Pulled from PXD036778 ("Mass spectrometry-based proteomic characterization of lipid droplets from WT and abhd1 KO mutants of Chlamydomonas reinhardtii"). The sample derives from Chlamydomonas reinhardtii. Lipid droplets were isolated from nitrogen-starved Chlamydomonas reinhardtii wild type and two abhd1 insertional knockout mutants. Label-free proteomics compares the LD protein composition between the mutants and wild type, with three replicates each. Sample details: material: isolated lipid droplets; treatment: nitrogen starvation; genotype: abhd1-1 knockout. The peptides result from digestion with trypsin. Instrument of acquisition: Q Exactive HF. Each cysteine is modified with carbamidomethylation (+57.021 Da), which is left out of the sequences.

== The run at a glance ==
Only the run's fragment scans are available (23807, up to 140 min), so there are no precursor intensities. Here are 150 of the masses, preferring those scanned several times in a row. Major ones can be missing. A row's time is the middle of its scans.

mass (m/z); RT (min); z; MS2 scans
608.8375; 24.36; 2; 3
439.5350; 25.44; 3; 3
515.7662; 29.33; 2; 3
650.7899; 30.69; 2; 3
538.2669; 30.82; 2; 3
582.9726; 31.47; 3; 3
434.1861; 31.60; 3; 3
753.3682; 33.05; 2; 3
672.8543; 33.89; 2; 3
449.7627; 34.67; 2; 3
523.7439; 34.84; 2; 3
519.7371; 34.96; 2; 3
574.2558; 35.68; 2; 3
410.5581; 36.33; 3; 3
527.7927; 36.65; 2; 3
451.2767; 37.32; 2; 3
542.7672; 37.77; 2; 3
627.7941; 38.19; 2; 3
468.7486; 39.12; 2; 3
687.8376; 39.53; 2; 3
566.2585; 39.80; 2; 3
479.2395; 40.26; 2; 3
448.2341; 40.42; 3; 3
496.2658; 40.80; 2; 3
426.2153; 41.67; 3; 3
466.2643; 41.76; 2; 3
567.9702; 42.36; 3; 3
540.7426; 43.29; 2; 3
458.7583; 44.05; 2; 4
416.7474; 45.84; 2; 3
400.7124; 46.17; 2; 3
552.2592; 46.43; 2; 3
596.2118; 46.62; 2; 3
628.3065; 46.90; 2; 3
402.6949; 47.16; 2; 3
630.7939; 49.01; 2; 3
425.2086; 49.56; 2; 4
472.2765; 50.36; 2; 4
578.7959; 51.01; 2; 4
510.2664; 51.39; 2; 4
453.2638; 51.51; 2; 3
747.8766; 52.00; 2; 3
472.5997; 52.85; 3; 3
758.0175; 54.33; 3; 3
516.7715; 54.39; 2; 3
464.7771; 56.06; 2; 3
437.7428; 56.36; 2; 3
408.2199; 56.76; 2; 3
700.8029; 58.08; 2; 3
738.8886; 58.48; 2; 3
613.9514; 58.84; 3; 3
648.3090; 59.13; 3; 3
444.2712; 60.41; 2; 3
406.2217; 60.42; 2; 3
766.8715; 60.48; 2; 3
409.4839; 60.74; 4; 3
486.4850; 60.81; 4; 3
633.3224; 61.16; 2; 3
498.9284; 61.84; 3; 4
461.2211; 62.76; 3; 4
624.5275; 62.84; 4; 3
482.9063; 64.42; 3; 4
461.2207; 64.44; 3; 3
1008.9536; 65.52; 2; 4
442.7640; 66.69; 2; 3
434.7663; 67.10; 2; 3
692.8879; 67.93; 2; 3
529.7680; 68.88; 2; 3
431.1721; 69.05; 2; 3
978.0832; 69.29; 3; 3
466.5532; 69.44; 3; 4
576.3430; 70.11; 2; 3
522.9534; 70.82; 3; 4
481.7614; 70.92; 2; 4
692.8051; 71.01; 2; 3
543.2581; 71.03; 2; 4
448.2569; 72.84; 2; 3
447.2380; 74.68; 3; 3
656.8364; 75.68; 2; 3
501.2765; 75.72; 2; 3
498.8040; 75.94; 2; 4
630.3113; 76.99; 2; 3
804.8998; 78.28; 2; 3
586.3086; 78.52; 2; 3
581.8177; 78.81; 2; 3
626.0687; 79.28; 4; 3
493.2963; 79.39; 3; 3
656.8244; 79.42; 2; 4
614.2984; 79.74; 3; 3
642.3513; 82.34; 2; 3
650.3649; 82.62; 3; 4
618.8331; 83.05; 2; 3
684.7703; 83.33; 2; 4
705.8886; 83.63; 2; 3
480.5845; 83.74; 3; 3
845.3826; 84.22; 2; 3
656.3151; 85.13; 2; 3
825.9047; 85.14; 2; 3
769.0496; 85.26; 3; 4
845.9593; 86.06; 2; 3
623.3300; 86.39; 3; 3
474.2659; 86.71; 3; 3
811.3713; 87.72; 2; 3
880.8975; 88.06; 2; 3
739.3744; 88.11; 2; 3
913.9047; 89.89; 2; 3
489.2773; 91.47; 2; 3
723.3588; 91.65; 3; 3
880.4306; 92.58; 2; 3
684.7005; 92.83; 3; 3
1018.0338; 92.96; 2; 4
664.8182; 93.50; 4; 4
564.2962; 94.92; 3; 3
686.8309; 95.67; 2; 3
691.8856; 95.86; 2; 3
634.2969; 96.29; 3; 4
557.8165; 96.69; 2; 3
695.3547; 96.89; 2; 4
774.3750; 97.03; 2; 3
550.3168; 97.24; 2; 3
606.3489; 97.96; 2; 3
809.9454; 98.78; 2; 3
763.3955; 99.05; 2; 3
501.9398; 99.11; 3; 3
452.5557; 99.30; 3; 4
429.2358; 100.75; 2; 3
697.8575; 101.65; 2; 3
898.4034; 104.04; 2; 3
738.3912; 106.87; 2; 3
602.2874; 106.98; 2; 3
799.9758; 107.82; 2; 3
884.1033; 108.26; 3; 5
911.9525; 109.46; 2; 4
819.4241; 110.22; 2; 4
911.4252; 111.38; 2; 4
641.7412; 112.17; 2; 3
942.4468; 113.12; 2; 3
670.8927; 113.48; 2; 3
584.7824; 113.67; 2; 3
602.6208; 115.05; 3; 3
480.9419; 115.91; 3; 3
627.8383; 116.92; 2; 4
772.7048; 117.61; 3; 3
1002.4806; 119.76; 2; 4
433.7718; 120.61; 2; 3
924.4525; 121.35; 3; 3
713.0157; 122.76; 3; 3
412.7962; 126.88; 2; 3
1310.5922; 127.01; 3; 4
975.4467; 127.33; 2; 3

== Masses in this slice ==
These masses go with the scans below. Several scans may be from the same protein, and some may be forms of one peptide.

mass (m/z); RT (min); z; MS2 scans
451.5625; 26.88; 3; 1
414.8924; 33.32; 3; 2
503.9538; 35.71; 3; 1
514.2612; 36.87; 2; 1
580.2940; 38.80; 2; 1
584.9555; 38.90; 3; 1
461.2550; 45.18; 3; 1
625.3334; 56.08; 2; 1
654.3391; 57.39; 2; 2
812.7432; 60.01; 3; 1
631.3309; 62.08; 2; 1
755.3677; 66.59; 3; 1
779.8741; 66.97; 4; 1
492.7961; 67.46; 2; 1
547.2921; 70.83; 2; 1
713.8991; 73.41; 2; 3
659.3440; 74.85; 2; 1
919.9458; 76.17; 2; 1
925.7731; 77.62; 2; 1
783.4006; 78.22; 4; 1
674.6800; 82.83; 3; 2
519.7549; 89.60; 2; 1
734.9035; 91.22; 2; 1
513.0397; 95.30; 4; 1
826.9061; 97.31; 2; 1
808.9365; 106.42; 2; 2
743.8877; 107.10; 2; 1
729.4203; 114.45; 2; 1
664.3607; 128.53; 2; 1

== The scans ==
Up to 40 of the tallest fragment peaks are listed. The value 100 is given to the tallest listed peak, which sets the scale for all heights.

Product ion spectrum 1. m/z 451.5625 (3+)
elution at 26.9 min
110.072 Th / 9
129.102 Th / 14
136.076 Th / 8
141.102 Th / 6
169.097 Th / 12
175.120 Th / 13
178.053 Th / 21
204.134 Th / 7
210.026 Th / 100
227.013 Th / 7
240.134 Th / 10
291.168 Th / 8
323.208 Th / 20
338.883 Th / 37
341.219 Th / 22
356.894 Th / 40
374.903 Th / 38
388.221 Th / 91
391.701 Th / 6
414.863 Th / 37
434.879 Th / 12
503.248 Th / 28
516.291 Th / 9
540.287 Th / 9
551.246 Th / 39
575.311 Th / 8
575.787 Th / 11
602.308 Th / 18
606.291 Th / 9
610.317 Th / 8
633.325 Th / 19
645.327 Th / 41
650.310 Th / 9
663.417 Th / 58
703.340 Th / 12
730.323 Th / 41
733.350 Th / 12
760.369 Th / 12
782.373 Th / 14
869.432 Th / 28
Peak annotations:
- y2+ +GK, 204.134
- y3+ +S, 291.168
- y4+ +P, 388.221
- y5+ +D, 503.248
- y6+ +V, 602.308
- b5+, 551.246
- b6+ +V, 650.310
- y1-H2O+, 129.102
- b7-H2O+, 733.350
- imm. Y, 136.076
Top hit: KYSGDVTVDPSGK
How sure: very high
From: Uncharacterized protein (CHLRE_01g013700v5, A8HPF4)

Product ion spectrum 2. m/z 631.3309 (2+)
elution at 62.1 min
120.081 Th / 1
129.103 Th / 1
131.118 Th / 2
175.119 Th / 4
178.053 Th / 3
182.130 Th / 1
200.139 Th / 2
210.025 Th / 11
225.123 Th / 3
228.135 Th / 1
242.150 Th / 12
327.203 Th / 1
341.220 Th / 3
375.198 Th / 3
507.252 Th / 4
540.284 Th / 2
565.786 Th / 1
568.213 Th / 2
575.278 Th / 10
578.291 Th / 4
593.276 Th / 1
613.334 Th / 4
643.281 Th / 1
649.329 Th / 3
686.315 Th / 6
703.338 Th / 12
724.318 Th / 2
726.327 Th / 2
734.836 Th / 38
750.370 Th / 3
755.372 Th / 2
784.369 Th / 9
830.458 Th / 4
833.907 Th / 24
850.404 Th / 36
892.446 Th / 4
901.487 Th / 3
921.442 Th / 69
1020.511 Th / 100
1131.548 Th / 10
Peak annotations:
- y1+ +R, 175.119
- y3+ +AE, 375.198
- y5+ +AE, 575.278
- y6+ +Q, 703.338
- y7+ +F, 850.404
- y8+ +A, 921.442
- y9+ +V, 1020.511
- b2+ +LQ, 242.150
- b3+ +V, 341.220
- y6-NH3+, 686.315
- y10-NH3+, 1131.548
- y10-H2O++, 565.786
- b2-NH3+, 225.123
- int QV-CO, 200.139
- int QV, 228.135
- imm. F, 120.081
Top hit: LQVAFQAEAER
How sure: very high
From: SAC domain-containing protein (CHLRE_09g388750v5, A0A2K3DDN4)

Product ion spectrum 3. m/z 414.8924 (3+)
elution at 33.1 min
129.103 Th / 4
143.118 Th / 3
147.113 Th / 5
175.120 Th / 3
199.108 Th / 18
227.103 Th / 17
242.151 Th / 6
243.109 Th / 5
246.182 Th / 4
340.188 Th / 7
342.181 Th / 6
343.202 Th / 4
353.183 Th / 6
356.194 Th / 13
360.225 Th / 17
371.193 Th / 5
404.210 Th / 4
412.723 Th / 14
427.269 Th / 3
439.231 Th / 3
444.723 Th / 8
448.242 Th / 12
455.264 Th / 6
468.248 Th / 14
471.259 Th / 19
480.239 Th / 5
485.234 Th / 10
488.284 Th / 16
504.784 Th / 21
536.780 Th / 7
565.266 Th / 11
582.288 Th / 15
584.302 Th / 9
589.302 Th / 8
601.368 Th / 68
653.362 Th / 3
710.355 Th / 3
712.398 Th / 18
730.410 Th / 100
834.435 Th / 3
Peak annotations:
- y1+ +R, 175.120
- y7++, 444.723
- y8++ +A, 480.239
- y9++ +L, 536.780
- y7-CH4SO++, 412.723
- y8-CH4SO++, 448.242
- y9-CH4SO++, 504.784
- a2+, 143.118
Top hit: GLLAPTRPM[Oxidation]DR
How sure: high
From: Uncharacterized protein (CHLRE_46g761047v5, A0A2K3CMS5)

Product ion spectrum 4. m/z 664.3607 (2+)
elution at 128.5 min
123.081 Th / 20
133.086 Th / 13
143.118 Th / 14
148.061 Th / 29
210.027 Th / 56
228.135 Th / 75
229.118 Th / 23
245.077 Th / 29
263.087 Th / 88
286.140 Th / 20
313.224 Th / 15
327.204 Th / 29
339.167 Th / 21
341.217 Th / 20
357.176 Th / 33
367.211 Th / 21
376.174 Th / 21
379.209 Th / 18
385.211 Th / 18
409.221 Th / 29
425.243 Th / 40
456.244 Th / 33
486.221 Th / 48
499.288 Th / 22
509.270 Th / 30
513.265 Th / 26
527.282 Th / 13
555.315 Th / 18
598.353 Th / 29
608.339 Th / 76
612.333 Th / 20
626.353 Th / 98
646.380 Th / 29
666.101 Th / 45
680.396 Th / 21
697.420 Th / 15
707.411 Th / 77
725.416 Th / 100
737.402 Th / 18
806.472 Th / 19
Peak annotations:
- y1+ +E, 148.061
- y2+ +D, 263.087
- y3+ +L, 376.174
- b3+ +GLG, 228.135
- b4+ +L, 341.217
- b6+ +GE, 527.282
- b7+ +V, 626.353
- b8+ +V, 725.416
- y2-H2O+, 245.077
- y4-H2O+, 486.221
- b6-H2O+, 509.270
- b7-H2O+, 608.339
- b8-H2O+, 707.411
- b9-H2O+, 806.472
- a2+, 143.118
- a4+, 313.224
- a6+, 499.288
- a7+, 598.353
- a8+, 697.420
- int EV, 229.118
- int GEV, 286.140
- int VVQ, 327.204
- int QLD, 357.176
- int GEVV, 385.211
- int VQLD, 456.244
Top hit: GLGLGEVVVQLDE
How sure: very high
From: AB hydrolase-1 domain-containing protein (CHLRE_12g532200v5, A0A2K3D4X5)

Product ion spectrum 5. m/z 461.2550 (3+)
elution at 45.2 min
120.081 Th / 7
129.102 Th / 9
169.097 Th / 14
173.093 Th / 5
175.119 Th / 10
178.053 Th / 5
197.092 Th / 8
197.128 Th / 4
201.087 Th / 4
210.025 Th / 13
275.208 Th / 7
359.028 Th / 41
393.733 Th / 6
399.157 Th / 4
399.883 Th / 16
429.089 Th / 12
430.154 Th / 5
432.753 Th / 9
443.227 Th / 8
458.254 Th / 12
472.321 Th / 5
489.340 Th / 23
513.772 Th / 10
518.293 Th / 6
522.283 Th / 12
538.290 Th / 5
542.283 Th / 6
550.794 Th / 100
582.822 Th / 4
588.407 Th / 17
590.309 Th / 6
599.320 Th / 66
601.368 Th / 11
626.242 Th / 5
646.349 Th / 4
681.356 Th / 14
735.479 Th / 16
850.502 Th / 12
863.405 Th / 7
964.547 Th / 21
Peak annotations:
- y1+ +R, 175.119
- y7++, 393.733
- y8++ +E, 458.254
- y9++ +Q, 522.283
- y10++ +G, 550.794
- y11++ +P, 599.320
- y11+++, 399.883
- y9-NH3++, 513.772
- y10-NH3++, 542.283
- int AP, 169.097
- int EA-CO, 173.093
- int EA, 201.087
Top hit: LAPGQEALEAARR
How sure: very high
From: Dolichyl-diphosphooligosaccharide--protein glycosyltransferase subunit 1 (CHLRE_12g523300v5, A0A2K3D477)

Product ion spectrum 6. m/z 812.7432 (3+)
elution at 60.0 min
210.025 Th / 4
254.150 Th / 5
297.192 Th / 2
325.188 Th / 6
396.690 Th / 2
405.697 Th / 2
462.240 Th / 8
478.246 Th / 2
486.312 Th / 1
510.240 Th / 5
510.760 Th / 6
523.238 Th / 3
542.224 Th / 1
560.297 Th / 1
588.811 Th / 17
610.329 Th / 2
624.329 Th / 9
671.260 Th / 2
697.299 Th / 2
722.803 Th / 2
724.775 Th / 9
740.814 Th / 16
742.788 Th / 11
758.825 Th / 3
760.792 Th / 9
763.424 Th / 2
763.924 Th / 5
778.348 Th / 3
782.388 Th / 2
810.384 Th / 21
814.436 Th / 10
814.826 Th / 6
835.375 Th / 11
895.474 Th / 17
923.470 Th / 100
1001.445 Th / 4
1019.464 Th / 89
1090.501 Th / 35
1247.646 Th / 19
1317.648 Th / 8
Peak annotations:
- y4+, 478.246
- y8+, 778.348
- y9+ +G, 835.375
- y11+ +PS, 1019.464
- y11++, 510.240
- y12+ +A, 1090.501
- y15+ +GAV, 1317.648
- b5+, 523.238
- b7+ +SS, 697.299
- b8+ +L, 810.384
- b8++, 405.697
- b9+ +L, 923.470
- b9++, 462.240
- b10++ +P, 510.760
- b11++ +V, 560.297
- b12++ +G, 588.811
- b13+ +A, 1247.646
- b13++, 624.329
- y11-H2O+, 1001.445
- b8-H2O++, 396.690
- a8+, 782.388
- a9+, 895.474
- int PVG, 254.150
- int PVGA, 325.188
Top hit: RGHGDSSLLPVGAVAPSGGGADETTK
How sure: very high
From: AB hydrolase-1 domain-containing protein (CHLRE_12g532200v5, A0A2K3D4X5)

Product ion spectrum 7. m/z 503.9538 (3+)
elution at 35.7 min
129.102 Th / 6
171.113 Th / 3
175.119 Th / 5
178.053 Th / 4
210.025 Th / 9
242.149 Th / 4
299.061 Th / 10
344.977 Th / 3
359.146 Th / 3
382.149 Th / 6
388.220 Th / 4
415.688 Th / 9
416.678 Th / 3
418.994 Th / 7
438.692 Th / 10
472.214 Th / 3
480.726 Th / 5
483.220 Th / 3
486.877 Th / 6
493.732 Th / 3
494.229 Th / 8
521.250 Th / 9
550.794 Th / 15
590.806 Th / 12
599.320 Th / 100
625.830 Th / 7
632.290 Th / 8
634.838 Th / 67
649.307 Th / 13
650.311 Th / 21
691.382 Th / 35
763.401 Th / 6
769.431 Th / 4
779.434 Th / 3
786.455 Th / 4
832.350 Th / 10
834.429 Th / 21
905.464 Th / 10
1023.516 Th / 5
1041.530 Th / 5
Relative to scan 5, the neutral mass is about 128.10 Da heavier. The peaks in common include that scan's y1+, y10++ and y11++.
Peak annotations:
- y1+ +R, 175.119
- y7+, 786.455
- y10++ +GQE, 550.794
- y11++ +P, 599.320
- y12++ +A, 634.838
- y13++ +L, 691.382
- y7-NH3+, 769.431
- y11-NH3++, 590.806
- y12-H2O++, 625.830
- int PGQEA, 483.220
Top hit: KLAPGQEALEAARR
How sure: high
From: Dolichyl-diphosphooligosaccharide--protein glycosyltransferase subunit 1 (CHLRE_12g523300v5, A0A2K3D477)

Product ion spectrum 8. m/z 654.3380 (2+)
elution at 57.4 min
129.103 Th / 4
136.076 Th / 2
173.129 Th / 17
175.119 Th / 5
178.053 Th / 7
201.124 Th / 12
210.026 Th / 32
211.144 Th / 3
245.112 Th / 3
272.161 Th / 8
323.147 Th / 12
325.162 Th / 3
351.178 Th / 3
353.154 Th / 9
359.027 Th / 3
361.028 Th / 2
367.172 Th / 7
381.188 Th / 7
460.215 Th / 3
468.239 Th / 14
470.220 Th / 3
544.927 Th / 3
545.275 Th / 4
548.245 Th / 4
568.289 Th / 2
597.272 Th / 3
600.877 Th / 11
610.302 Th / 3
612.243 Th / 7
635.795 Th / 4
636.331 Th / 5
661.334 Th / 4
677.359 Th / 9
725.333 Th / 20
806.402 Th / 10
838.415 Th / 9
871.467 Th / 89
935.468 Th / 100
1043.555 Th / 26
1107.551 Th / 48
Peak annotations:
- y5+, 612.243
- y6+ +L, 725.333
- y7+ +L, 838.415
- y8+ +P, 935.468
- y8++, 468.239
- y10+ +AT, 1107.551
- b2+ +TV, 201.124
- b3+ +A, 272.161
- y1-H2O+, 129.103
- y6-CH4SO+, 661.334
- y8-CH4SO+, 871.467
- y10-CH4SO+, 1043.555
- y10-H2O++, 545.275
- a2+, 173.129
- int PL, 211.144
Top hit: TVATPLLCM[Oxidation]SAK
How sure: very high
From: AB hydrolase-1 domain-containing protein (CHLRE_12g532200v5, A0A2K3D4X5)

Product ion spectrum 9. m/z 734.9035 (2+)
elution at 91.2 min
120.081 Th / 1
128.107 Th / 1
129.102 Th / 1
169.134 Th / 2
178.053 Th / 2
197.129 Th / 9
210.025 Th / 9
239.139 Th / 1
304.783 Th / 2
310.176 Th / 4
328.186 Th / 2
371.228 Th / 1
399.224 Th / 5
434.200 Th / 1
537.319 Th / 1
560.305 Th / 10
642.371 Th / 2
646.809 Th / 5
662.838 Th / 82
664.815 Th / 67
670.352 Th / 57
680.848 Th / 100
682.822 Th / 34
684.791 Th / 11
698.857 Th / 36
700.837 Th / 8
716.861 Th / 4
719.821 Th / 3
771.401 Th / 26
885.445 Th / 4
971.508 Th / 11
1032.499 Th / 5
Peak annotations:
- y6+, 560.305
- y8+ +PN, 771.401
- y10+ +SL, 971.508
- b3+ +[Acetyl]-LTA, 328.186
- b4+ +A, 399.224
- y1-H2O+, 129.102
- b2-H2O+, 239.139
- b3-H2O+, 310.176
- a1+, 128.107
- a4+, 371.228
Top hit: [Acetyl]-LTAAVSLPNPASSAK
How sure: low
From: Uncharacterized protein (CHLRE_01g013700v5, A8HPF4), if the peptide is right

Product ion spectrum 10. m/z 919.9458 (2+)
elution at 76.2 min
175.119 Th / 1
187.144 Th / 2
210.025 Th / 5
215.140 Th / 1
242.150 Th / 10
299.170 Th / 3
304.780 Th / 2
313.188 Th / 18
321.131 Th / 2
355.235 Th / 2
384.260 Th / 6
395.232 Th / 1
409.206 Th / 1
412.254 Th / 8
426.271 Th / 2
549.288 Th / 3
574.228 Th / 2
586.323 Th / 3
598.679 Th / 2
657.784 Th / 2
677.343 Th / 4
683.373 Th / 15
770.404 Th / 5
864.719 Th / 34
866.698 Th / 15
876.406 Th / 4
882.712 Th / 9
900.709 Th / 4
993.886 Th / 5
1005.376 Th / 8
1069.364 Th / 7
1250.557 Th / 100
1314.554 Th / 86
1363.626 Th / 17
Peak annotations:
- y5+, 549.288
- y6+ +Q, 677.343
- y11+, 1314.554
- y11++, 657.784
- b2+ +LQ, 242.150
- b3+ +A, 313.188
- b4+ +V, 412.254
- y11-CH4SO+, 1250.557
- b4-NH3+, 395.232
- a4+, 384.260
- int QAV, 299.170
Top hit: LQAVLPYDM[Oxidation]DQSTDVK
How sure: high
From: Dolichyl-diphosphooligosaccharide--protein glycosyltransferase subunit 1 (CHLRE_12g523300v5, A0A2K3D477)

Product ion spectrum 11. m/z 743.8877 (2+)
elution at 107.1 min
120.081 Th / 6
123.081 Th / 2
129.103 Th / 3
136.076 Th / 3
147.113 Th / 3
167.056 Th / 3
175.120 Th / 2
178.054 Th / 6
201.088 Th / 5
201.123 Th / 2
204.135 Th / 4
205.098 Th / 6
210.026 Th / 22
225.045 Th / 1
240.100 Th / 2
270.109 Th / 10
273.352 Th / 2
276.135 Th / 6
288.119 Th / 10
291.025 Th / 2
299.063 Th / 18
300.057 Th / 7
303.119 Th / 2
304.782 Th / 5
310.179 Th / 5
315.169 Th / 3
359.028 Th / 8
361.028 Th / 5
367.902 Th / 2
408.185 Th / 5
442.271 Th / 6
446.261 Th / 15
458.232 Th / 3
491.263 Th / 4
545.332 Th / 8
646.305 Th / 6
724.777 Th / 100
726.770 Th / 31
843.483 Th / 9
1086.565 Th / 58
Peak annotations:
- y1+ +K, 147.113
- y2+ +G, 204.135
- y4+ +LE, 446.261
- y5+ +V, 545.332
- y8+ +ANL, 843.483
- y11+ +GDA, 1086.565
- b2+ +AE, 201.088
- b3+ +S, 288.119
- b5+ +LG, 458.232
- y1-H2O+, 129.103
- y3-H2O+, 315.169
- b3-H2O+, 270.109
Top hit: AESLGDAANLVLEGK
How sure: very high
From: Protein ENHANCED DISEASE RESISTANCE 2 C-terminal domain-containing protein (CHLRE_17g745697v5, A0A2K3CS36)

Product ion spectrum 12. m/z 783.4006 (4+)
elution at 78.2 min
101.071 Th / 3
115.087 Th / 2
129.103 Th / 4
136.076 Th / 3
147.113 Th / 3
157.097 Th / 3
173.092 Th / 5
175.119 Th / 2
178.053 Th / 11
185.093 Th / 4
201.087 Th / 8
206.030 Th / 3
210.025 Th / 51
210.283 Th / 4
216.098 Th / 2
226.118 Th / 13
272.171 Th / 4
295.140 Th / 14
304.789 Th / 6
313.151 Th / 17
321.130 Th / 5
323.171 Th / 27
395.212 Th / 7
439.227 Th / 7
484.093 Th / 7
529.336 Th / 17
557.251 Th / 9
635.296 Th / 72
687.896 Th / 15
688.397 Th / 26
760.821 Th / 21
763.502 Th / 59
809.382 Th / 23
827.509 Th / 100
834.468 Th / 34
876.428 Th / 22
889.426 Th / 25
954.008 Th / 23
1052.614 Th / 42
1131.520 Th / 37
Peak annotations:
- y1+ +K, 147.113
- y7+, 827.509
- y9+ +PQ, 1052.614
- y12++ +PPQ, 687.896
- b2+ +SP, 185.093
- b4+ +AG, 313.151
- b7+ +GHQ, 635.296
- b12+, 1131.520
- y1-H2O+, 129.103
- b4-H2O+, 295.140
- a2+, 157.097
- int SQ, 216.098
- int QP, 226.118
- int QPP, 323.171
- imm. Q, 101.071
- y12++ 13C, 688.397
Top hit: SPAGGHQPPSSQPSQPSQPPQPQPPM[Oxidation]LLIK as its M+1 isotope
How sure: high
From: Uncharacterized protein (CHLRE_46g761047v5, A0A2K3CMS5)

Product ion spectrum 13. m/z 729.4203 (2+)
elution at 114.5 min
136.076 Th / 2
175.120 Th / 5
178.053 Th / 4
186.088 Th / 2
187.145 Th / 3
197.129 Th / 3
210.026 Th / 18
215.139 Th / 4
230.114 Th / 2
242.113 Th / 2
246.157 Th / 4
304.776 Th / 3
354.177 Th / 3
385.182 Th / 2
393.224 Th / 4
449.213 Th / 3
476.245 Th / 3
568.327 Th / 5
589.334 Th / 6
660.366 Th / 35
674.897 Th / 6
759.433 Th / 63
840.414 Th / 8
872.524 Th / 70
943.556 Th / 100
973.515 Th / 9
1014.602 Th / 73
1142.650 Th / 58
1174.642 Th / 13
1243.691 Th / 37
Peak annotations:
- y1+ +R, 175.120
- y2+ +A, 246.157
- y4+ +TE, 476.245
- y5+ +I, 589.334
- y6+ +A, 660.366
- y7+ +V, 759.433
- y8+ +L, 872.524
- y9+ +A, 943.556
- y10+ +A, 1014.602
- y12+ +GA, 1142.650
- y13+ +T, 1243.691
- b2+ +LT, 215.139
- b2-H2O+, 197.129
- a2+, 187.145
- int TGA, 230.114
Top hit: LTTGAAALVAITEAR
How sure: very high
From: SAC domain-containing protein (CHLRE_09g388750v5, A0A2K3DDN4)

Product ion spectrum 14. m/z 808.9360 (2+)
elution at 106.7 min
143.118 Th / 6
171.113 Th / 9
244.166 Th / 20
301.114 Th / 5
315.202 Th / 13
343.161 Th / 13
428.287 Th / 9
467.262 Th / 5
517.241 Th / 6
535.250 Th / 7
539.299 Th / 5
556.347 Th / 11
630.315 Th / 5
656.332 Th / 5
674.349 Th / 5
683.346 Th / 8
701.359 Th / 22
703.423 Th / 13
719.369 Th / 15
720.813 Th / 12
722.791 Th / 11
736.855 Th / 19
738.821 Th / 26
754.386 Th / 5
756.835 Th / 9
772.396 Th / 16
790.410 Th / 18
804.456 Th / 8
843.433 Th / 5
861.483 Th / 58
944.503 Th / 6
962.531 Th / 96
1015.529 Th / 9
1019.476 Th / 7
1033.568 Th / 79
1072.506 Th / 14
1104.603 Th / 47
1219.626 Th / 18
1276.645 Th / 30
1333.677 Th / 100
Peak annotations:
- y2+ +PK, 244.166
- y3+ +A, 315.202
- y4+ +L, 428.287
- y5+ +Q, 556.347
- y7+ +TF, 804.456
- y8+ +G, 861.483
- y9+ +T, 962.531
- y10+ +A, 1033.568
- y11+ +A, 1104.603
- y12+ +D, 1219.626
- y13+ +G, 1276.645
- y14+ +G, 1333.677
- b2+ +GL, 171.113
- y13-NH3++, 630.315
- a2+, 143.118
- int GGDA, 301.114
- int LGGD, 343.161
Top hit: GLLGGDAATGTFQLAPK
How sure: very high
From: Uncharacterized protein (CHLRE_01g013700v5, A8HPF4)

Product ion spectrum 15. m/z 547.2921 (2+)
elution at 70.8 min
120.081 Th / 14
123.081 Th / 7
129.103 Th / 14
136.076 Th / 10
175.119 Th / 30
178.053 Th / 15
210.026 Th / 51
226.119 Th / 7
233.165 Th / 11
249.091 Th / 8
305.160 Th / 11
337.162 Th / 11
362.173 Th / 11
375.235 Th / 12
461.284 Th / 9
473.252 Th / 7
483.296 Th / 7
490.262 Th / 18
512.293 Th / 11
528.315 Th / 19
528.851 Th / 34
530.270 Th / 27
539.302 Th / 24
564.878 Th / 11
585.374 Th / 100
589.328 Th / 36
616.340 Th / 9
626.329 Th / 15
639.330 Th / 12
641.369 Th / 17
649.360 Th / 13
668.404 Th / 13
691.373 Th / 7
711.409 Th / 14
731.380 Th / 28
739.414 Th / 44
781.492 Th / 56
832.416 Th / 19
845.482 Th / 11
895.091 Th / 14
Peak annotations:
- y1+ +R, 175.119
- y3+ +SL, 375.235
- y5+ +PL, 585.374
- y7+ +LM[Oxidation], 845.482
- b2+ +TM[Oxidation], 249.091
- b3+ +L, 362.173
- y7-CH4SO+, 781.492
Top hit: TM[Oxidation]LM[Oxidation]PLSLR
How sure: very high
From: Uncharacterized protein (CHLRE_03g198150v5, A0A2K3DYV8)

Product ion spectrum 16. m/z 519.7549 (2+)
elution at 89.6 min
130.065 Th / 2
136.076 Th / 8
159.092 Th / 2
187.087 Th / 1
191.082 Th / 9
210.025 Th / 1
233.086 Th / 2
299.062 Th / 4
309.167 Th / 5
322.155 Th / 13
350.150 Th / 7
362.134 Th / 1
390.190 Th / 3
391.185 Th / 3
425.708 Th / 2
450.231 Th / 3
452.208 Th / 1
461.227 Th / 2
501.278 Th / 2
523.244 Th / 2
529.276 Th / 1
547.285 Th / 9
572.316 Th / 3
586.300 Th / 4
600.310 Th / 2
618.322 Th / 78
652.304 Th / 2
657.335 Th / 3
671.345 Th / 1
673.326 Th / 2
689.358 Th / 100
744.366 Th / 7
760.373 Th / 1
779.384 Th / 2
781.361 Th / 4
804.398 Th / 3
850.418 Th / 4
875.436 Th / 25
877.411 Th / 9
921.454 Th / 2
Peak annotations: none
Top hit: no reliable match

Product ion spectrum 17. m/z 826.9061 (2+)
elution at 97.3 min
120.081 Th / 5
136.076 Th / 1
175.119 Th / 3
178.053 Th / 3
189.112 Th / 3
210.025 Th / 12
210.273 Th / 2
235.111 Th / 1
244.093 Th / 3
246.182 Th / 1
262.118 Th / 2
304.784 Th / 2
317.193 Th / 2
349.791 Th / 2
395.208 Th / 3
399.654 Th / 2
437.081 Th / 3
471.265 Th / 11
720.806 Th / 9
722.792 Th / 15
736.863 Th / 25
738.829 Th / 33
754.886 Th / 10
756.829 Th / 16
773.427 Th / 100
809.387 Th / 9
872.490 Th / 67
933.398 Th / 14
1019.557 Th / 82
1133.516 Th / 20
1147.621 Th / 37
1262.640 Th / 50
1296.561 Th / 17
Peak annotations:
- y1+ +R, 175.119
- y3+ +AA, 317.193
- y8+, 773.427
- y9+ +V, 872.490
- y10+ +F, 1019.557
- y12+ +GA, 1147.621
- y13+ +D, 1262.640
- b2+ +FN, 262.118
- int NE, 244.093
- imm. F, 120.081
Top hit: FNEDGAFVGSLQAAAR
How sure: very high
From: Protein ENHANCED DISEASE RESISTANCE 2 C-terminal domain-containing protein (CHLRE_17g745697v5, A0A2K3CS36)

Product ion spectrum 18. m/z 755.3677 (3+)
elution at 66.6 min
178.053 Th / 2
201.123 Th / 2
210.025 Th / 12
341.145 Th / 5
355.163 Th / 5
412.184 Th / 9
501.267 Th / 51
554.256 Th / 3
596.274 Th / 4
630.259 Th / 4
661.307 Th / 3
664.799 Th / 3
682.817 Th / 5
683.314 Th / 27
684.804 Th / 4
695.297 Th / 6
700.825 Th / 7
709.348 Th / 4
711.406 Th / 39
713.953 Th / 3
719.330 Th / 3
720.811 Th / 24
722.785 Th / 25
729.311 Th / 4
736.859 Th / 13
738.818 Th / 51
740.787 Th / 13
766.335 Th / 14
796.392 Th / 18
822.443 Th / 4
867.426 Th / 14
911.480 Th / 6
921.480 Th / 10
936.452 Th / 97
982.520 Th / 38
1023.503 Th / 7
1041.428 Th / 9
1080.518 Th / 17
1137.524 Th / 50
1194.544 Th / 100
Peak annotations:
- y4+, 501.267
- y6+ +PL, 711.406
- y8+ +AE, 911.480
- y9+ +A, 982.520
- b4+, 355.163
- b6+ +QA, 554.256
- b8+ +PD, 766.335
- y7-H2O+, 822.443
- int PDQ, 341.145
- int APDQ, 412.184
- int PDAAM[Oxidation]Q, 630.259
Top hit: AAPDQAPDAAM[Oxidation]QVAAEPLPQEK
How sure: high
From: AB hydrolase-1 domain-containing protein (CHLRE_12g532200v5, A0A2K3D4X5)

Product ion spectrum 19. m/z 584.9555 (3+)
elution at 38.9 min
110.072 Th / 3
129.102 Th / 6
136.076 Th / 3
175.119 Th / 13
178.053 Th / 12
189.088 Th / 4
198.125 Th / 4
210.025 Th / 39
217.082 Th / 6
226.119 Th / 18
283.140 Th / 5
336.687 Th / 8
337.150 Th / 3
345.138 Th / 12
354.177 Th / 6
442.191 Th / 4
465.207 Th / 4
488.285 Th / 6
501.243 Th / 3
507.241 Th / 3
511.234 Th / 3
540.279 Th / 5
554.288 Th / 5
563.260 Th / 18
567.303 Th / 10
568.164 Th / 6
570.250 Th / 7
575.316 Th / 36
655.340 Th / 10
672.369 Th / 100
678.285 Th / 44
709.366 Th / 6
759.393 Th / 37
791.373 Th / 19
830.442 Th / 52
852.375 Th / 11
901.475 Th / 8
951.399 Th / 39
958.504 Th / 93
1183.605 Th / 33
Peak annotations:
- y1+ +R, 175.119
- y4+ +ALE, 488.285
- y5+ +S, 575.316
- y6+ +P, 672.369
- y6++, 336.687
- y7+ +S, 759.393
- y8+ +A, 830.442
- y9+ +A, 901.475
- y10+ +G, 958.504
- y12+ +PQ, 1183.605
- b2+ +SE, 217.082
- b3+ +Q, 345.138
- b4+ +P, 442.191
- b5+ +Q, 570.250
- b8+ +PQG, 852.375
- y6-NH3+, 655.340
- a2+, 189.088
- int QP-CO, 198.125
- int QP, 226.119
- int PQG, 283.140
- int QPQ, 354.177
Top hit: SEQPQPQGAASPSALER
How sure: very high
From: AB hydrolase-1 domain-containing protein (CHLRE_12g532200v5, A0A2K3D4X5)
Likely interfering peptide: TNCIDCLDR/2 at m/z 583.75, with y4+ 563.260, y5+ 678.285, y6+ 791.373, y7+ 951.399

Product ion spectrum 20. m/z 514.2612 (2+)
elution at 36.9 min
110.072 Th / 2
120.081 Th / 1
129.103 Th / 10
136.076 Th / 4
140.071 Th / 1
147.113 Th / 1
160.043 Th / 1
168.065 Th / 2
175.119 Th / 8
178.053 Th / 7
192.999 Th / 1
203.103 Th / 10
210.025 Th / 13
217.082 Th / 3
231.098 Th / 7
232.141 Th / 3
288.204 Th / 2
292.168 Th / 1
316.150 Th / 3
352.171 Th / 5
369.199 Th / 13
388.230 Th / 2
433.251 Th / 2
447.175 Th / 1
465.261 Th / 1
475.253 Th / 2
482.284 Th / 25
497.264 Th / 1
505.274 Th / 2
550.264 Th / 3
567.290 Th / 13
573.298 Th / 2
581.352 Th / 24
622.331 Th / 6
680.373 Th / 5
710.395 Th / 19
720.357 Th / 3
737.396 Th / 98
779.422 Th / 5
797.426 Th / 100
Peak annotations:
- y1+ +R, 175.119
- y2+ +G, 232.141
- y3+ +H, 369.199
- y4+ +I, 482.284
- y5+ +V, 581.352
- y6+ +E, 710.395
- y7+ +S, 797.426
- b2+ +TE, 231.098
- b4+ +SE, 447.175
- y3-NH3+, 352.171
- y4-NH3+, 465.261
- y7-H2O+, 779.422
- a2+, 203.103
- int ES, 217.082
- int SEV, 316.150
- imm. H, 110.072
Top hit: TESEVIHGR
How sure: very high
From: Chlorophyll a-b binding protein, chloroplastic (Lhca1, Q05093)

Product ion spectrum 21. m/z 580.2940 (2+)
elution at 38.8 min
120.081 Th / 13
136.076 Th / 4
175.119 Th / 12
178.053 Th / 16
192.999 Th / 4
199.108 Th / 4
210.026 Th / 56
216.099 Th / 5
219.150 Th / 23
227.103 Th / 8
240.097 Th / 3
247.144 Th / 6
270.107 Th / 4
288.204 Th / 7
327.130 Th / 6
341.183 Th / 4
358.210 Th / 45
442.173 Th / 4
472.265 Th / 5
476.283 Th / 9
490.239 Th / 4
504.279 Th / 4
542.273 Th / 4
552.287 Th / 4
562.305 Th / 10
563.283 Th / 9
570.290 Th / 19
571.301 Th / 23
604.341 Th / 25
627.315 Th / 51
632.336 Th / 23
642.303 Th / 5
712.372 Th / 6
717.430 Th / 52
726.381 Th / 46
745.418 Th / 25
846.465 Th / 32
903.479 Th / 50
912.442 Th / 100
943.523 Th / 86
Peak annotations:
- y3+ +PNK, 358.210
- y5+ +PD, 570.290
- y6+ +G, 627.315
- y7+ +V, 726.381
- y9+ +GE, 912.442
- b2+ +FV, 247.144
- y3-NH3+, 341.183
- a2+, 219.150
- int GPD, 270.107
- int DPN, 327.130
- imm. F, 120.081
Top hit: FVGEVGPDPNK as its M+1 isotope
How sure: very high
From: AB hydrolase-1 domain-containing protein (CHLRE_12g532200v5, A0A2K3D4X5)

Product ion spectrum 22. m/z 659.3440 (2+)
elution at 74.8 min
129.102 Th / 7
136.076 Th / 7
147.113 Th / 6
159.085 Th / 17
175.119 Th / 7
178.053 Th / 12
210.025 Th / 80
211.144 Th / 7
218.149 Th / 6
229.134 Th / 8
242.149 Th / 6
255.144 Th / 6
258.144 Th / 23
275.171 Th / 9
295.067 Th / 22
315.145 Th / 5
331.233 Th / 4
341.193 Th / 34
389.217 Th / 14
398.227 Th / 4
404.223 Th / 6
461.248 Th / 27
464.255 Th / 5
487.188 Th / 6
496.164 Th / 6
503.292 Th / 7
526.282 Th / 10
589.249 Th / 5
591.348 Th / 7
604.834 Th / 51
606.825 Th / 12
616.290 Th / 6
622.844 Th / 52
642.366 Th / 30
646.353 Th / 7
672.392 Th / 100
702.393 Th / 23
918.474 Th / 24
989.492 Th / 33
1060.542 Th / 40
Peak annotations:
- y1+ +K, 147.113
- y2+ +A, 218.149
- y3+ +I, 331.233
- y6+ +WNA, 702.393
- y8+ +TD, 918.474
- y9+ +A, 989.492
- y10+ +A, 1060.542
- b3+ +TGV, 258.144
- b7+, 616.290
- y1-H2O+, 129.102
- int VAA, 242.149
Top hit: TGVAATDWNAIAK
How sure: very high
From: GOLD domain-containing protein (CHLRE_07g315900v5, A0A2K3DIN7)

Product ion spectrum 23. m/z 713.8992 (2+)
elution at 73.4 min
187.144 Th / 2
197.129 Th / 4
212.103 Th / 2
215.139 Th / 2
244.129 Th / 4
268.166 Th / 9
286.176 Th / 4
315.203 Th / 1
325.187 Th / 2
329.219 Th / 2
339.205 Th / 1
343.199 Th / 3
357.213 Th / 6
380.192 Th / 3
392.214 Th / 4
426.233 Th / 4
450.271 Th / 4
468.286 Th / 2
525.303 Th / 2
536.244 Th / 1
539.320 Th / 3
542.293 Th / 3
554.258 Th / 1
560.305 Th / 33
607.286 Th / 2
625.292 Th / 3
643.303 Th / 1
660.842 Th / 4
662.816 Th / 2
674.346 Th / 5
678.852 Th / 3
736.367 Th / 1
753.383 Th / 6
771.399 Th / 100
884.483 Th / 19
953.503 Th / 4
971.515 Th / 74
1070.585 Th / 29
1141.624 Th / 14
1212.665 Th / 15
Peak annotations:
- y4+, 392.214
- y6+ +PA, 560.305
- y7+ +N, 674.346
- y8+ +P, 771.399
- y9+ +L, 884.483
- y10+ +S, 971.515
- y11+ +V, 1070.585
- y12+ +A, 1141.624
- y13+ +A, 1212.665
- b2+ +LT, 215.139
- b3+ +A, 286.176
- b4+ +A, 357.213
- y6-H2O+, 542.293
- y8-H2O+, 753.383
- y10-H2O+, 953.503
- b2-H2O+, 197.129
- b3-H2O+, 268.166
- b4-H2O+, 339.205
- b6-H2O+, 525.303
- a2+, 187.144
- a4+, 329.219
- int PN, 212.103
- int TAA, 244.129
- int LPN, 325.187
- int TAAV, 343.199
- int PNPA, 380.192
- int PNPASS, 554.258
Top hit: LTAAVSLPNPASSAK
How sure: very high
From: Uncharacterized protein (CHLRE_01g013700v5, A8HPF4)

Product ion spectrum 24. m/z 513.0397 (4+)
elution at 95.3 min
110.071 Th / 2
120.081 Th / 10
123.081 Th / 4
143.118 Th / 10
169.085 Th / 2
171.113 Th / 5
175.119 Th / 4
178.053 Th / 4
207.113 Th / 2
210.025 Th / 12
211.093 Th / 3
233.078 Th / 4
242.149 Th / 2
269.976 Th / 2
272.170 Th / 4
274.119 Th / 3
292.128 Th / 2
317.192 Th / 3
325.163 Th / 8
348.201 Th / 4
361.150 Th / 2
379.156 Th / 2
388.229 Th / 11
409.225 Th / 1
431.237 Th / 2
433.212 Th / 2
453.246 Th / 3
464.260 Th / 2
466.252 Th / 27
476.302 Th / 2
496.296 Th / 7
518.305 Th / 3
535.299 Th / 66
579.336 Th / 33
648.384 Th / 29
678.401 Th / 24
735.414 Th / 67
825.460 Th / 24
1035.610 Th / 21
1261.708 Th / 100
Peak annotations:
- y1+ +R, 175.119
- y2+ +P, 272.170
- y3+ +H, 409.225
- y4+ +G, 466.252
- y5+ +L, 579.336
- y6+ +V, 678.401
- y7+ +F, 825.460
- y9+ +PL, 1035.610
- y9++, 518.305
- y11+ +PE, 1261.708
- b2+ +AV, 171.113
- b3+ +A, 242.149
- a2+, 143.118
- int PLH, 348.201
- imm. H, 110.071
- imm. F, 120.081
Top hit: AVAAQPLHPEPLFVLGHPR
How sure: very high
From: Uncharacterized protein (CHLRE_46g761047v5, A0A2K3CMS5)

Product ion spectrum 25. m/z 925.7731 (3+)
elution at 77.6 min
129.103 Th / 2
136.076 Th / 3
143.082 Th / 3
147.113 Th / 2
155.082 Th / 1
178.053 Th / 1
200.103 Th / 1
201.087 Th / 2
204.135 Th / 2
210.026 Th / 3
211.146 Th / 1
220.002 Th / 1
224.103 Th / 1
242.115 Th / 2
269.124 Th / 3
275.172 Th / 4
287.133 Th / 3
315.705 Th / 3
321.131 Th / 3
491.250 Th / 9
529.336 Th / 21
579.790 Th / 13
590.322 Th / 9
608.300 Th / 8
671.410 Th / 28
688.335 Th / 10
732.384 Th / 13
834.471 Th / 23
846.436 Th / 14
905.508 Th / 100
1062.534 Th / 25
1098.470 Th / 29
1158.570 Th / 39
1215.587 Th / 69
Peak annotations:
- y1+ +K, 147.113
- y2+ +G, 204.135
- y3+ +A, 275.172
- y5+ +TD, 491.250
- y6+ +V, 590.322
- y8+ +AA, 732.384
- y9+ +N, 846.436
- y13+, 1158.570
- y13++, 579.790
- y14+ +G, 1215.587
- y14++, 608.300
- b2+ +AA, 143.082
- b3+ +G, 200.103
- b4+ +S, 287.133
- y1-H2O+, 129.103
- b4-H2O+, 269.124
- b12-H2O+, 1098.470
- int GP, 155.082
- int PL, 211.146
- int GPS-H2O, 224.103
- int GPS, 242.115
- imm. Y, 136.076
Top hit: AAGSADGNTFHSPLYAGPSAGNAAVTDAGK
How sure: high
From: AB hydrolase-1 domain-containing protein (CHLRE_12g532200v5, A0A2K3D4X5)

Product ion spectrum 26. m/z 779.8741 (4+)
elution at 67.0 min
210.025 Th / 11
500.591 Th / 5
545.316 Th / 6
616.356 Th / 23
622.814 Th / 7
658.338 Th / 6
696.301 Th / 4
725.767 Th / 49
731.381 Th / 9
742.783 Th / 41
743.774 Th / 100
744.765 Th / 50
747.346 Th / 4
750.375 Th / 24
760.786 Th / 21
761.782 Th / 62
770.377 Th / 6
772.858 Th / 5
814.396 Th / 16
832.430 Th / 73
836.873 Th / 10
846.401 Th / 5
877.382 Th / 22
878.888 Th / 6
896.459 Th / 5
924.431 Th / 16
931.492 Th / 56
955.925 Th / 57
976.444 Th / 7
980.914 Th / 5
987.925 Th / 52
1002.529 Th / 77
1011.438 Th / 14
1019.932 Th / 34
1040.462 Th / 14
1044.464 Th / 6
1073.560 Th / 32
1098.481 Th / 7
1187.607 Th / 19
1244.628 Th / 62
Compared with scan 25, this peptide measures about 341.17 Da heavier. Moved by the same mass: scan 25's y2+ to 545.316 (y5+ here), y3+ to 616.356 (y6+ here), y5+ to 832.430 (y8+ here), y6+ to 931.492 (y9+ here), y8+ to 1073.560 (y11+ here).
Peak annotations:
- y5+, 545.316
- y6+ +A, 616.356
- y7+ +D, 731.381
- y8+ +T, 832.430
- y9+ +V, 931.492
- y10+ +A, 1002.529
- y11+ +A, 1073.560
- y12+ +N, 1187.607
- y13+ +G, 1244.628
- y13++, 622.814
- y14++ +A, 658.338
- y16++ +PS, 750.375
- y16+++, 500.591
- y18++ +AG, 814.396
- y17-NH3++, 770.377
- b11-H2O+, 1011.438
- b12-H2O+, 1098.481
Top hit: AAGSADGNTFHSPLYAGPSAGNAAVTDAGKGQR
How sure: high
From: AB hydrolase-1 domain-containing protein (CHLRE_12g532200v5, A0A2K3D4X5)

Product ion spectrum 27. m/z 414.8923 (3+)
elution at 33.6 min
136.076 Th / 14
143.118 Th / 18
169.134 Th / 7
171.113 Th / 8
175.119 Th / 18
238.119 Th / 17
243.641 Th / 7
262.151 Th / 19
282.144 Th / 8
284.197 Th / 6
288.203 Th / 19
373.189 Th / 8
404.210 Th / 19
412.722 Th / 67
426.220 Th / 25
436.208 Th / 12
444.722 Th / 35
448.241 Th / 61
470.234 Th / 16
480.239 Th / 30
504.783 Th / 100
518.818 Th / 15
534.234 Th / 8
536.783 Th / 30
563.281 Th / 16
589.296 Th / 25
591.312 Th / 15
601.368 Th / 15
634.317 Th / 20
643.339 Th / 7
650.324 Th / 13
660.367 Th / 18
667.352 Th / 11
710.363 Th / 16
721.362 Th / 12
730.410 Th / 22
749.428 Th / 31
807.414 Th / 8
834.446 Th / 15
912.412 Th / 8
Same precursor as scan 3. The peaks in common include that scan's y1+, y7++, y8++ and y9++.
Peak annotations:
- y1+ +R, 175.119
- y4+ +PM[Oxidation]D, 534.234
- y7++ +PTR, 444.722
- y8++ +A, 480.239
- y9++ +L, 536.783
- b2+ +GL, 171.113
- b3+ +L, 284.197
- y4-CH4SO+, 470.234
- y7-CH4SO++, 412.722
- y7-NH3++, 436.208
- y8-CH4SO++, 448.241
- y9-CH4SO++, 504.783
- a2+, 143.118
Top hit: GLLAPTRPM[Oxidation]DR
How sure: very high
From: Uncharacterized protein (CHLRE_46g761047v5, A0A2K3CMS5)
Likely interfering peptide: LGM[Oxidation]PVYAYDAHGHGR/4 at m/z 415.70, with y4+ 426.220, y5+ 563.281, y6+ 634.317, y8+ 912.412

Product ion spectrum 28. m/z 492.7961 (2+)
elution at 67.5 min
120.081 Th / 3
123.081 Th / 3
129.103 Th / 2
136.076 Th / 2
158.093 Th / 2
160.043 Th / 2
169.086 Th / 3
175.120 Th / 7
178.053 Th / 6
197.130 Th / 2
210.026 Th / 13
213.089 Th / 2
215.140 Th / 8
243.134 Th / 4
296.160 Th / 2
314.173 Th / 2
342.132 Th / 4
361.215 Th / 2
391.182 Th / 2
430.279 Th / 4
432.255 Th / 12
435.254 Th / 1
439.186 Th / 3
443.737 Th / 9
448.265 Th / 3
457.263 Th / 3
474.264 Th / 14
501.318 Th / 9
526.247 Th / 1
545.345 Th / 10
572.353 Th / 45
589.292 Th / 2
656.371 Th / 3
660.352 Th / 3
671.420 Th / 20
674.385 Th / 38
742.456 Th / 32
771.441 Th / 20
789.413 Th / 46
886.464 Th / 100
Peak annotations:
- y1+ +R, 175.120
- y4+ +AAL, 430.279
- y5+ +A, 501.318
- y6+ +A, 572.353
- y7+ +V, 671.420
- y8+ +A, 742.456
- b2+ +EL, 243.134
- b3+ +A, 314.173
- y1-NH3+, 158.093
- b3-H2O+, 296.160
- a2+, 215.140
Top hit: ELAVAAAALR
How sure: very high
From: Steroid 5-alpha reductase C-terminal domain-containing protein (CHLRE_06g311800v5, A0A2K3DRR3)

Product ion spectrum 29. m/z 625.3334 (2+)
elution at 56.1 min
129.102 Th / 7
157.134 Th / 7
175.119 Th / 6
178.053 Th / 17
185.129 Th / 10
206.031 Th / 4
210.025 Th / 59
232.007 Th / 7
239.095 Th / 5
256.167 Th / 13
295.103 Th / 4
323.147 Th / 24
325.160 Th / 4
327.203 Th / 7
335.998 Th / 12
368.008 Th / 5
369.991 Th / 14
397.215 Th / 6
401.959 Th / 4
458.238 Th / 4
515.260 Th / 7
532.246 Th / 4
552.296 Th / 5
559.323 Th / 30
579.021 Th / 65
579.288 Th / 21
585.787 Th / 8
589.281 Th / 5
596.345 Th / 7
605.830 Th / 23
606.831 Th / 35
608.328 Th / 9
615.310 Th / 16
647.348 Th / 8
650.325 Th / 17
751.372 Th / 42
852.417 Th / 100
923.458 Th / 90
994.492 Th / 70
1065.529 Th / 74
Peak annotations:
- y1+ +R, 175.119
- y4+ +FQE, 579.288
- y5+ +A, 650.325
- y6+ +T, 751.372
- y7+ +T, 852.417
- y8+ +A, 923.458
- y9+ +A, 994.492
- y10+ +A, 1065.529
- b2+ +AL, 185.129
- b3+ +A, 256.167
- b4+ +A, 327.203
- a2+, 157.134
Top hit: ALAAATTAFQER
How sure: very high
From: GB1/RHD3-type G domain-containing protein (CHLRE_16g676200v5, A0A2K3CVD6)

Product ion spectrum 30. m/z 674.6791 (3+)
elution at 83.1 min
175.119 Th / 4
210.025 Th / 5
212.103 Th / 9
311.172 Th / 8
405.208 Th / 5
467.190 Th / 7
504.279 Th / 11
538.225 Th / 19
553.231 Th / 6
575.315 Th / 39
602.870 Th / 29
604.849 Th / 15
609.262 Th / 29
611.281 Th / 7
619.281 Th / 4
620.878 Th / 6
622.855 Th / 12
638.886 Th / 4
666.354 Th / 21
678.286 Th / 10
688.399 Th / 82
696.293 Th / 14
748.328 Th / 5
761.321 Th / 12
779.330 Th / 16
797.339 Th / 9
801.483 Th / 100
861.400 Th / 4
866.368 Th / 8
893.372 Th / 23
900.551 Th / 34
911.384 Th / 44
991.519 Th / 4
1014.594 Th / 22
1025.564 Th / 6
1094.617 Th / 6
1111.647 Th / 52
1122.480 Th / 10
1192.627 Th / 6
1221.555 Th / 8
Peak annotations:
- y1+ +R, 175.119
- y3+ +TE, 405.208
- y4+ +V, 504.279
- y5+ +A, 575.315
- y6+ +L, 688.399
- y7+ +I, 801.483
- y8+ +V, 900.551
- y9+ +N, 1014.594
- y10+ +P, 1111.647
- b4+, 467.190
- b5+ +A, 538.225
- b6+ +A, 609.262
- b7+ +S, 696.293
- b8+ +T, 797.339
- b9+ +N, 911.384
- b11+ +PN, 1122.480
- b12+ +V, 1221.555
- b12++, 611.281
- y10-NH3+, 1094.617
- b7-H2O+, 678.286
- b8-H2O+, 779.330
- b9-H2O+, 893.372
- b11-NH3++, 553.231
- int NP, 212.103
- int PNV, 311.172
Top hit: HAEEAASTNPNVILAVTER
How sure: very high
From: AB hydrolase-1 domain-containing protein (CHLRE_12g532200v5, A0A2K3D4X5)

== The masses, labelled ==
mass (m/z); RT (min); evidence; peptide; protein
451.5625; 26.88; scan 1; KYSGDVTVDPSGK; Uncharacterized protein (A8HPF4)
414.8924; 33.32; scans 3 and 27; GLLAPTRPM[Oxidation]DR; Uncharacterized protein (A0A2K3CMS5)
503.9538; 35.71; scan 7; KLAPGQEALEAARR; Dolichyl-diphosphooligosaccharide--protein glycosyltransferase subunit 1 (A0A2K3D477)
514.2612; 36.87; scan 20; TESEVIHGR; Lhca1
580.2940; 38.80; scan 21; FVGEVGPDPNK as its M+1 isotope; AB hydrolase-1 domain-containing protein (A0A2K3D4X5)
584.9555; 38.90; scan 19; SEQPQPQGAASPSALER; AB hydrolase-1 domain-containing protein (A0A2K3D4X5)
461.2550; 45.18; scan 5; LAPGQEALEAARR; Dolichyl-diphosphooligosaccharide--protein glycosyltransferase subunit 1 (A0A2K3D477)
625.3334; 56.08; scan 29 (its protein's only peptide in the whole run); ALAAATTAFQER; GB1/RHD3-type G domain-containing protein (A0A2K3CVD6) (rests on one peptide)
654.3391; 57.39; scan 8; TVATPLLCM[Oxidation]SAK; AB hydrolase-1 domain-containing protein (A0A2K3D4X5)
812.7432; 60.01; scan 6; RGHGDSSLLPVGAVAPSGGGADETTK; AB hydrolase-1 domain-containing protein (A0A2K3D4X5)
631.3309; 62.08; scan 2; LQVAFQAEAER; SAC domain-containing protein (A0A2K3DDN4)
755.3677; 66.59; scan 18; AAPDQAPDAAM[Oxidation]QVAAEPLPQEK; AB hydrolase-1 domain-containing protein (A0A2K3D4X5)
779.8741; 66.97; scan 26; AAGSADGNTFHSPLYAGPSAGNAAVTDAGKGQR; AB hydrolase-1 domain-containing protein (A0A2K3D4X5)
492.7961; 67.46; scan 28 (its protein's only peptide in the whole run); ELAVAAAALR; Steroid 5-alpha reductase C-terminal domain-containing protein (A0A2K3DRR3) (rests on one peptide)
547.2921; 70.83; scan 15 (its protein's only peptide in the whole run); TM[Oxidation]LM[Oxidation]PLSLR; Uncharacterized protein (A0A2K3DYV8) (rests on one peptide)
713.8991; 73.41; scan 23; LTAAVSLPNPASSAK; Uncharacterized protein (A8HPF4)
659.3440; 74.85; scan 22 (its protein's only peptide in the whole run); TGVAATDWNAIAK; GOLD domain-containing protein (A0A2K3DIN7) (rests on one peptide)
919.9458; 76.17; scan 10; LQAVLPYDM[Oxidation]DQSTDVK; Dolichyl-diphosphooligosaccharide--protein glycosyltransferase subunit 1 (A0A2K3D477)
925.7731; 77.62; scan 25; AAGSADGNTFHSPLYAGPSAGNAAVTDAGK; AB hydrolase-1 domain-containing protein (A0A2K3D4X5)
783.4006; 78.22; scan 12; SPAGGHQPPSSQPSQPSQPPQPQPPM[Oxidation]LLIK as its M+1 isotope; Uncharacterized protein (A0A2K3CMS5)
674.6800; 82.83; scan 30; HAEEAASTNPNVILAVTER; AB hydrolase-1 domain-containing protein (A0A2K3D4X5)
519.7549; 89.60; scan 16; unlabelled; -
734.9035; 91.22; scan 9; [Acetyl]-LTAAVSLPNPASSAK (only a guess); Uncharacterized protein (A8HPF4), if the peptide is right
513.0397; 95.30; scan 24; AVAAQPLHPEPLFVLGHPR; Uncharacterized protein (A0A2K3CMS5)
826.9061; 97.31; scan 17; FNEDGAFVGSLQAAAR; Protein ENHANCED DISEASE RESISTANCE 2 C-terminal domain-containing protein (A0A2K3CS36)
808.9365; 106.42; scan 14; GLLGGDAATGTFQLAPK; Uncharacterized protein (A8HPF4)
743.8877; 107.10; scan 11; AESLGDAANLVLEGK; Protein ENHANCED DISEASE RESISTANCE 2 C-terminal domain-containing protein (A0A2K3CS36)
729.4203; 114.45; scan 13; LTTGAAALVAITEAR; SAC domain-containing protein (A0A2K3DDN4)
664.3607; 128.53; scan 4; GLGLGEVVVQLDE; AB hydrolase-1 domain-containing protein (A0A2K3D4X5)

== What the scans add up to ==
- Scans 1, 14 and 23: 3 peptides of Uncharacterized protein (CHLRE_01g013700v5, A8HPF4). These scans cover residues 16-32, 70-82 and 98-112 of its 280 residues. Scan 9 may belong here too.
- Scans 2 and 13: 2 peptides of SAC domain-containing protein (CHLRE_09g388750v5, A0A2K3DDN4). These scans cover residues 69-83 and 327-337 of its 640 residues.
- Scans 3, 12, 24 and 27: 3 peptides of Uncharacterized protein (CHLRE_46g761047v5, A0A2K3CMS5). These scans cover residues 90-108, 150-160 and 376-405 of its 470 residues.
- Scans 4, 6, 8, 18, 19, 21, 25, 26 and 30: 9 peptides of AB hydrolase-1 domain-containing protein (CHLRE_12g532200v5, A0A2K3D4X5). These scans cover residues 19-77, 285-295, 397-408, 420-438, 482-498, 540-561 and 656-668 of its 668 residues.
- Scans 5, 7 and 10: 3 peptides of Dolichyl-diphosphooligosaccharide--protein glycosyltransferase subunit 1 (CHLRE_12g523300v5, A0A2K3D477). These scans cover residues 368-383 and 575-588 of its 601 residues.
- Scans 11 and 17: 2 peptides of Protein ENHANCED DISEASE RESISTANCE 2 C-terminal domain-containing protein (CHLRE_17g745697v5, A0A2K3CS36). These scans cover residues 23-37 and 530-545 of its 925 residues.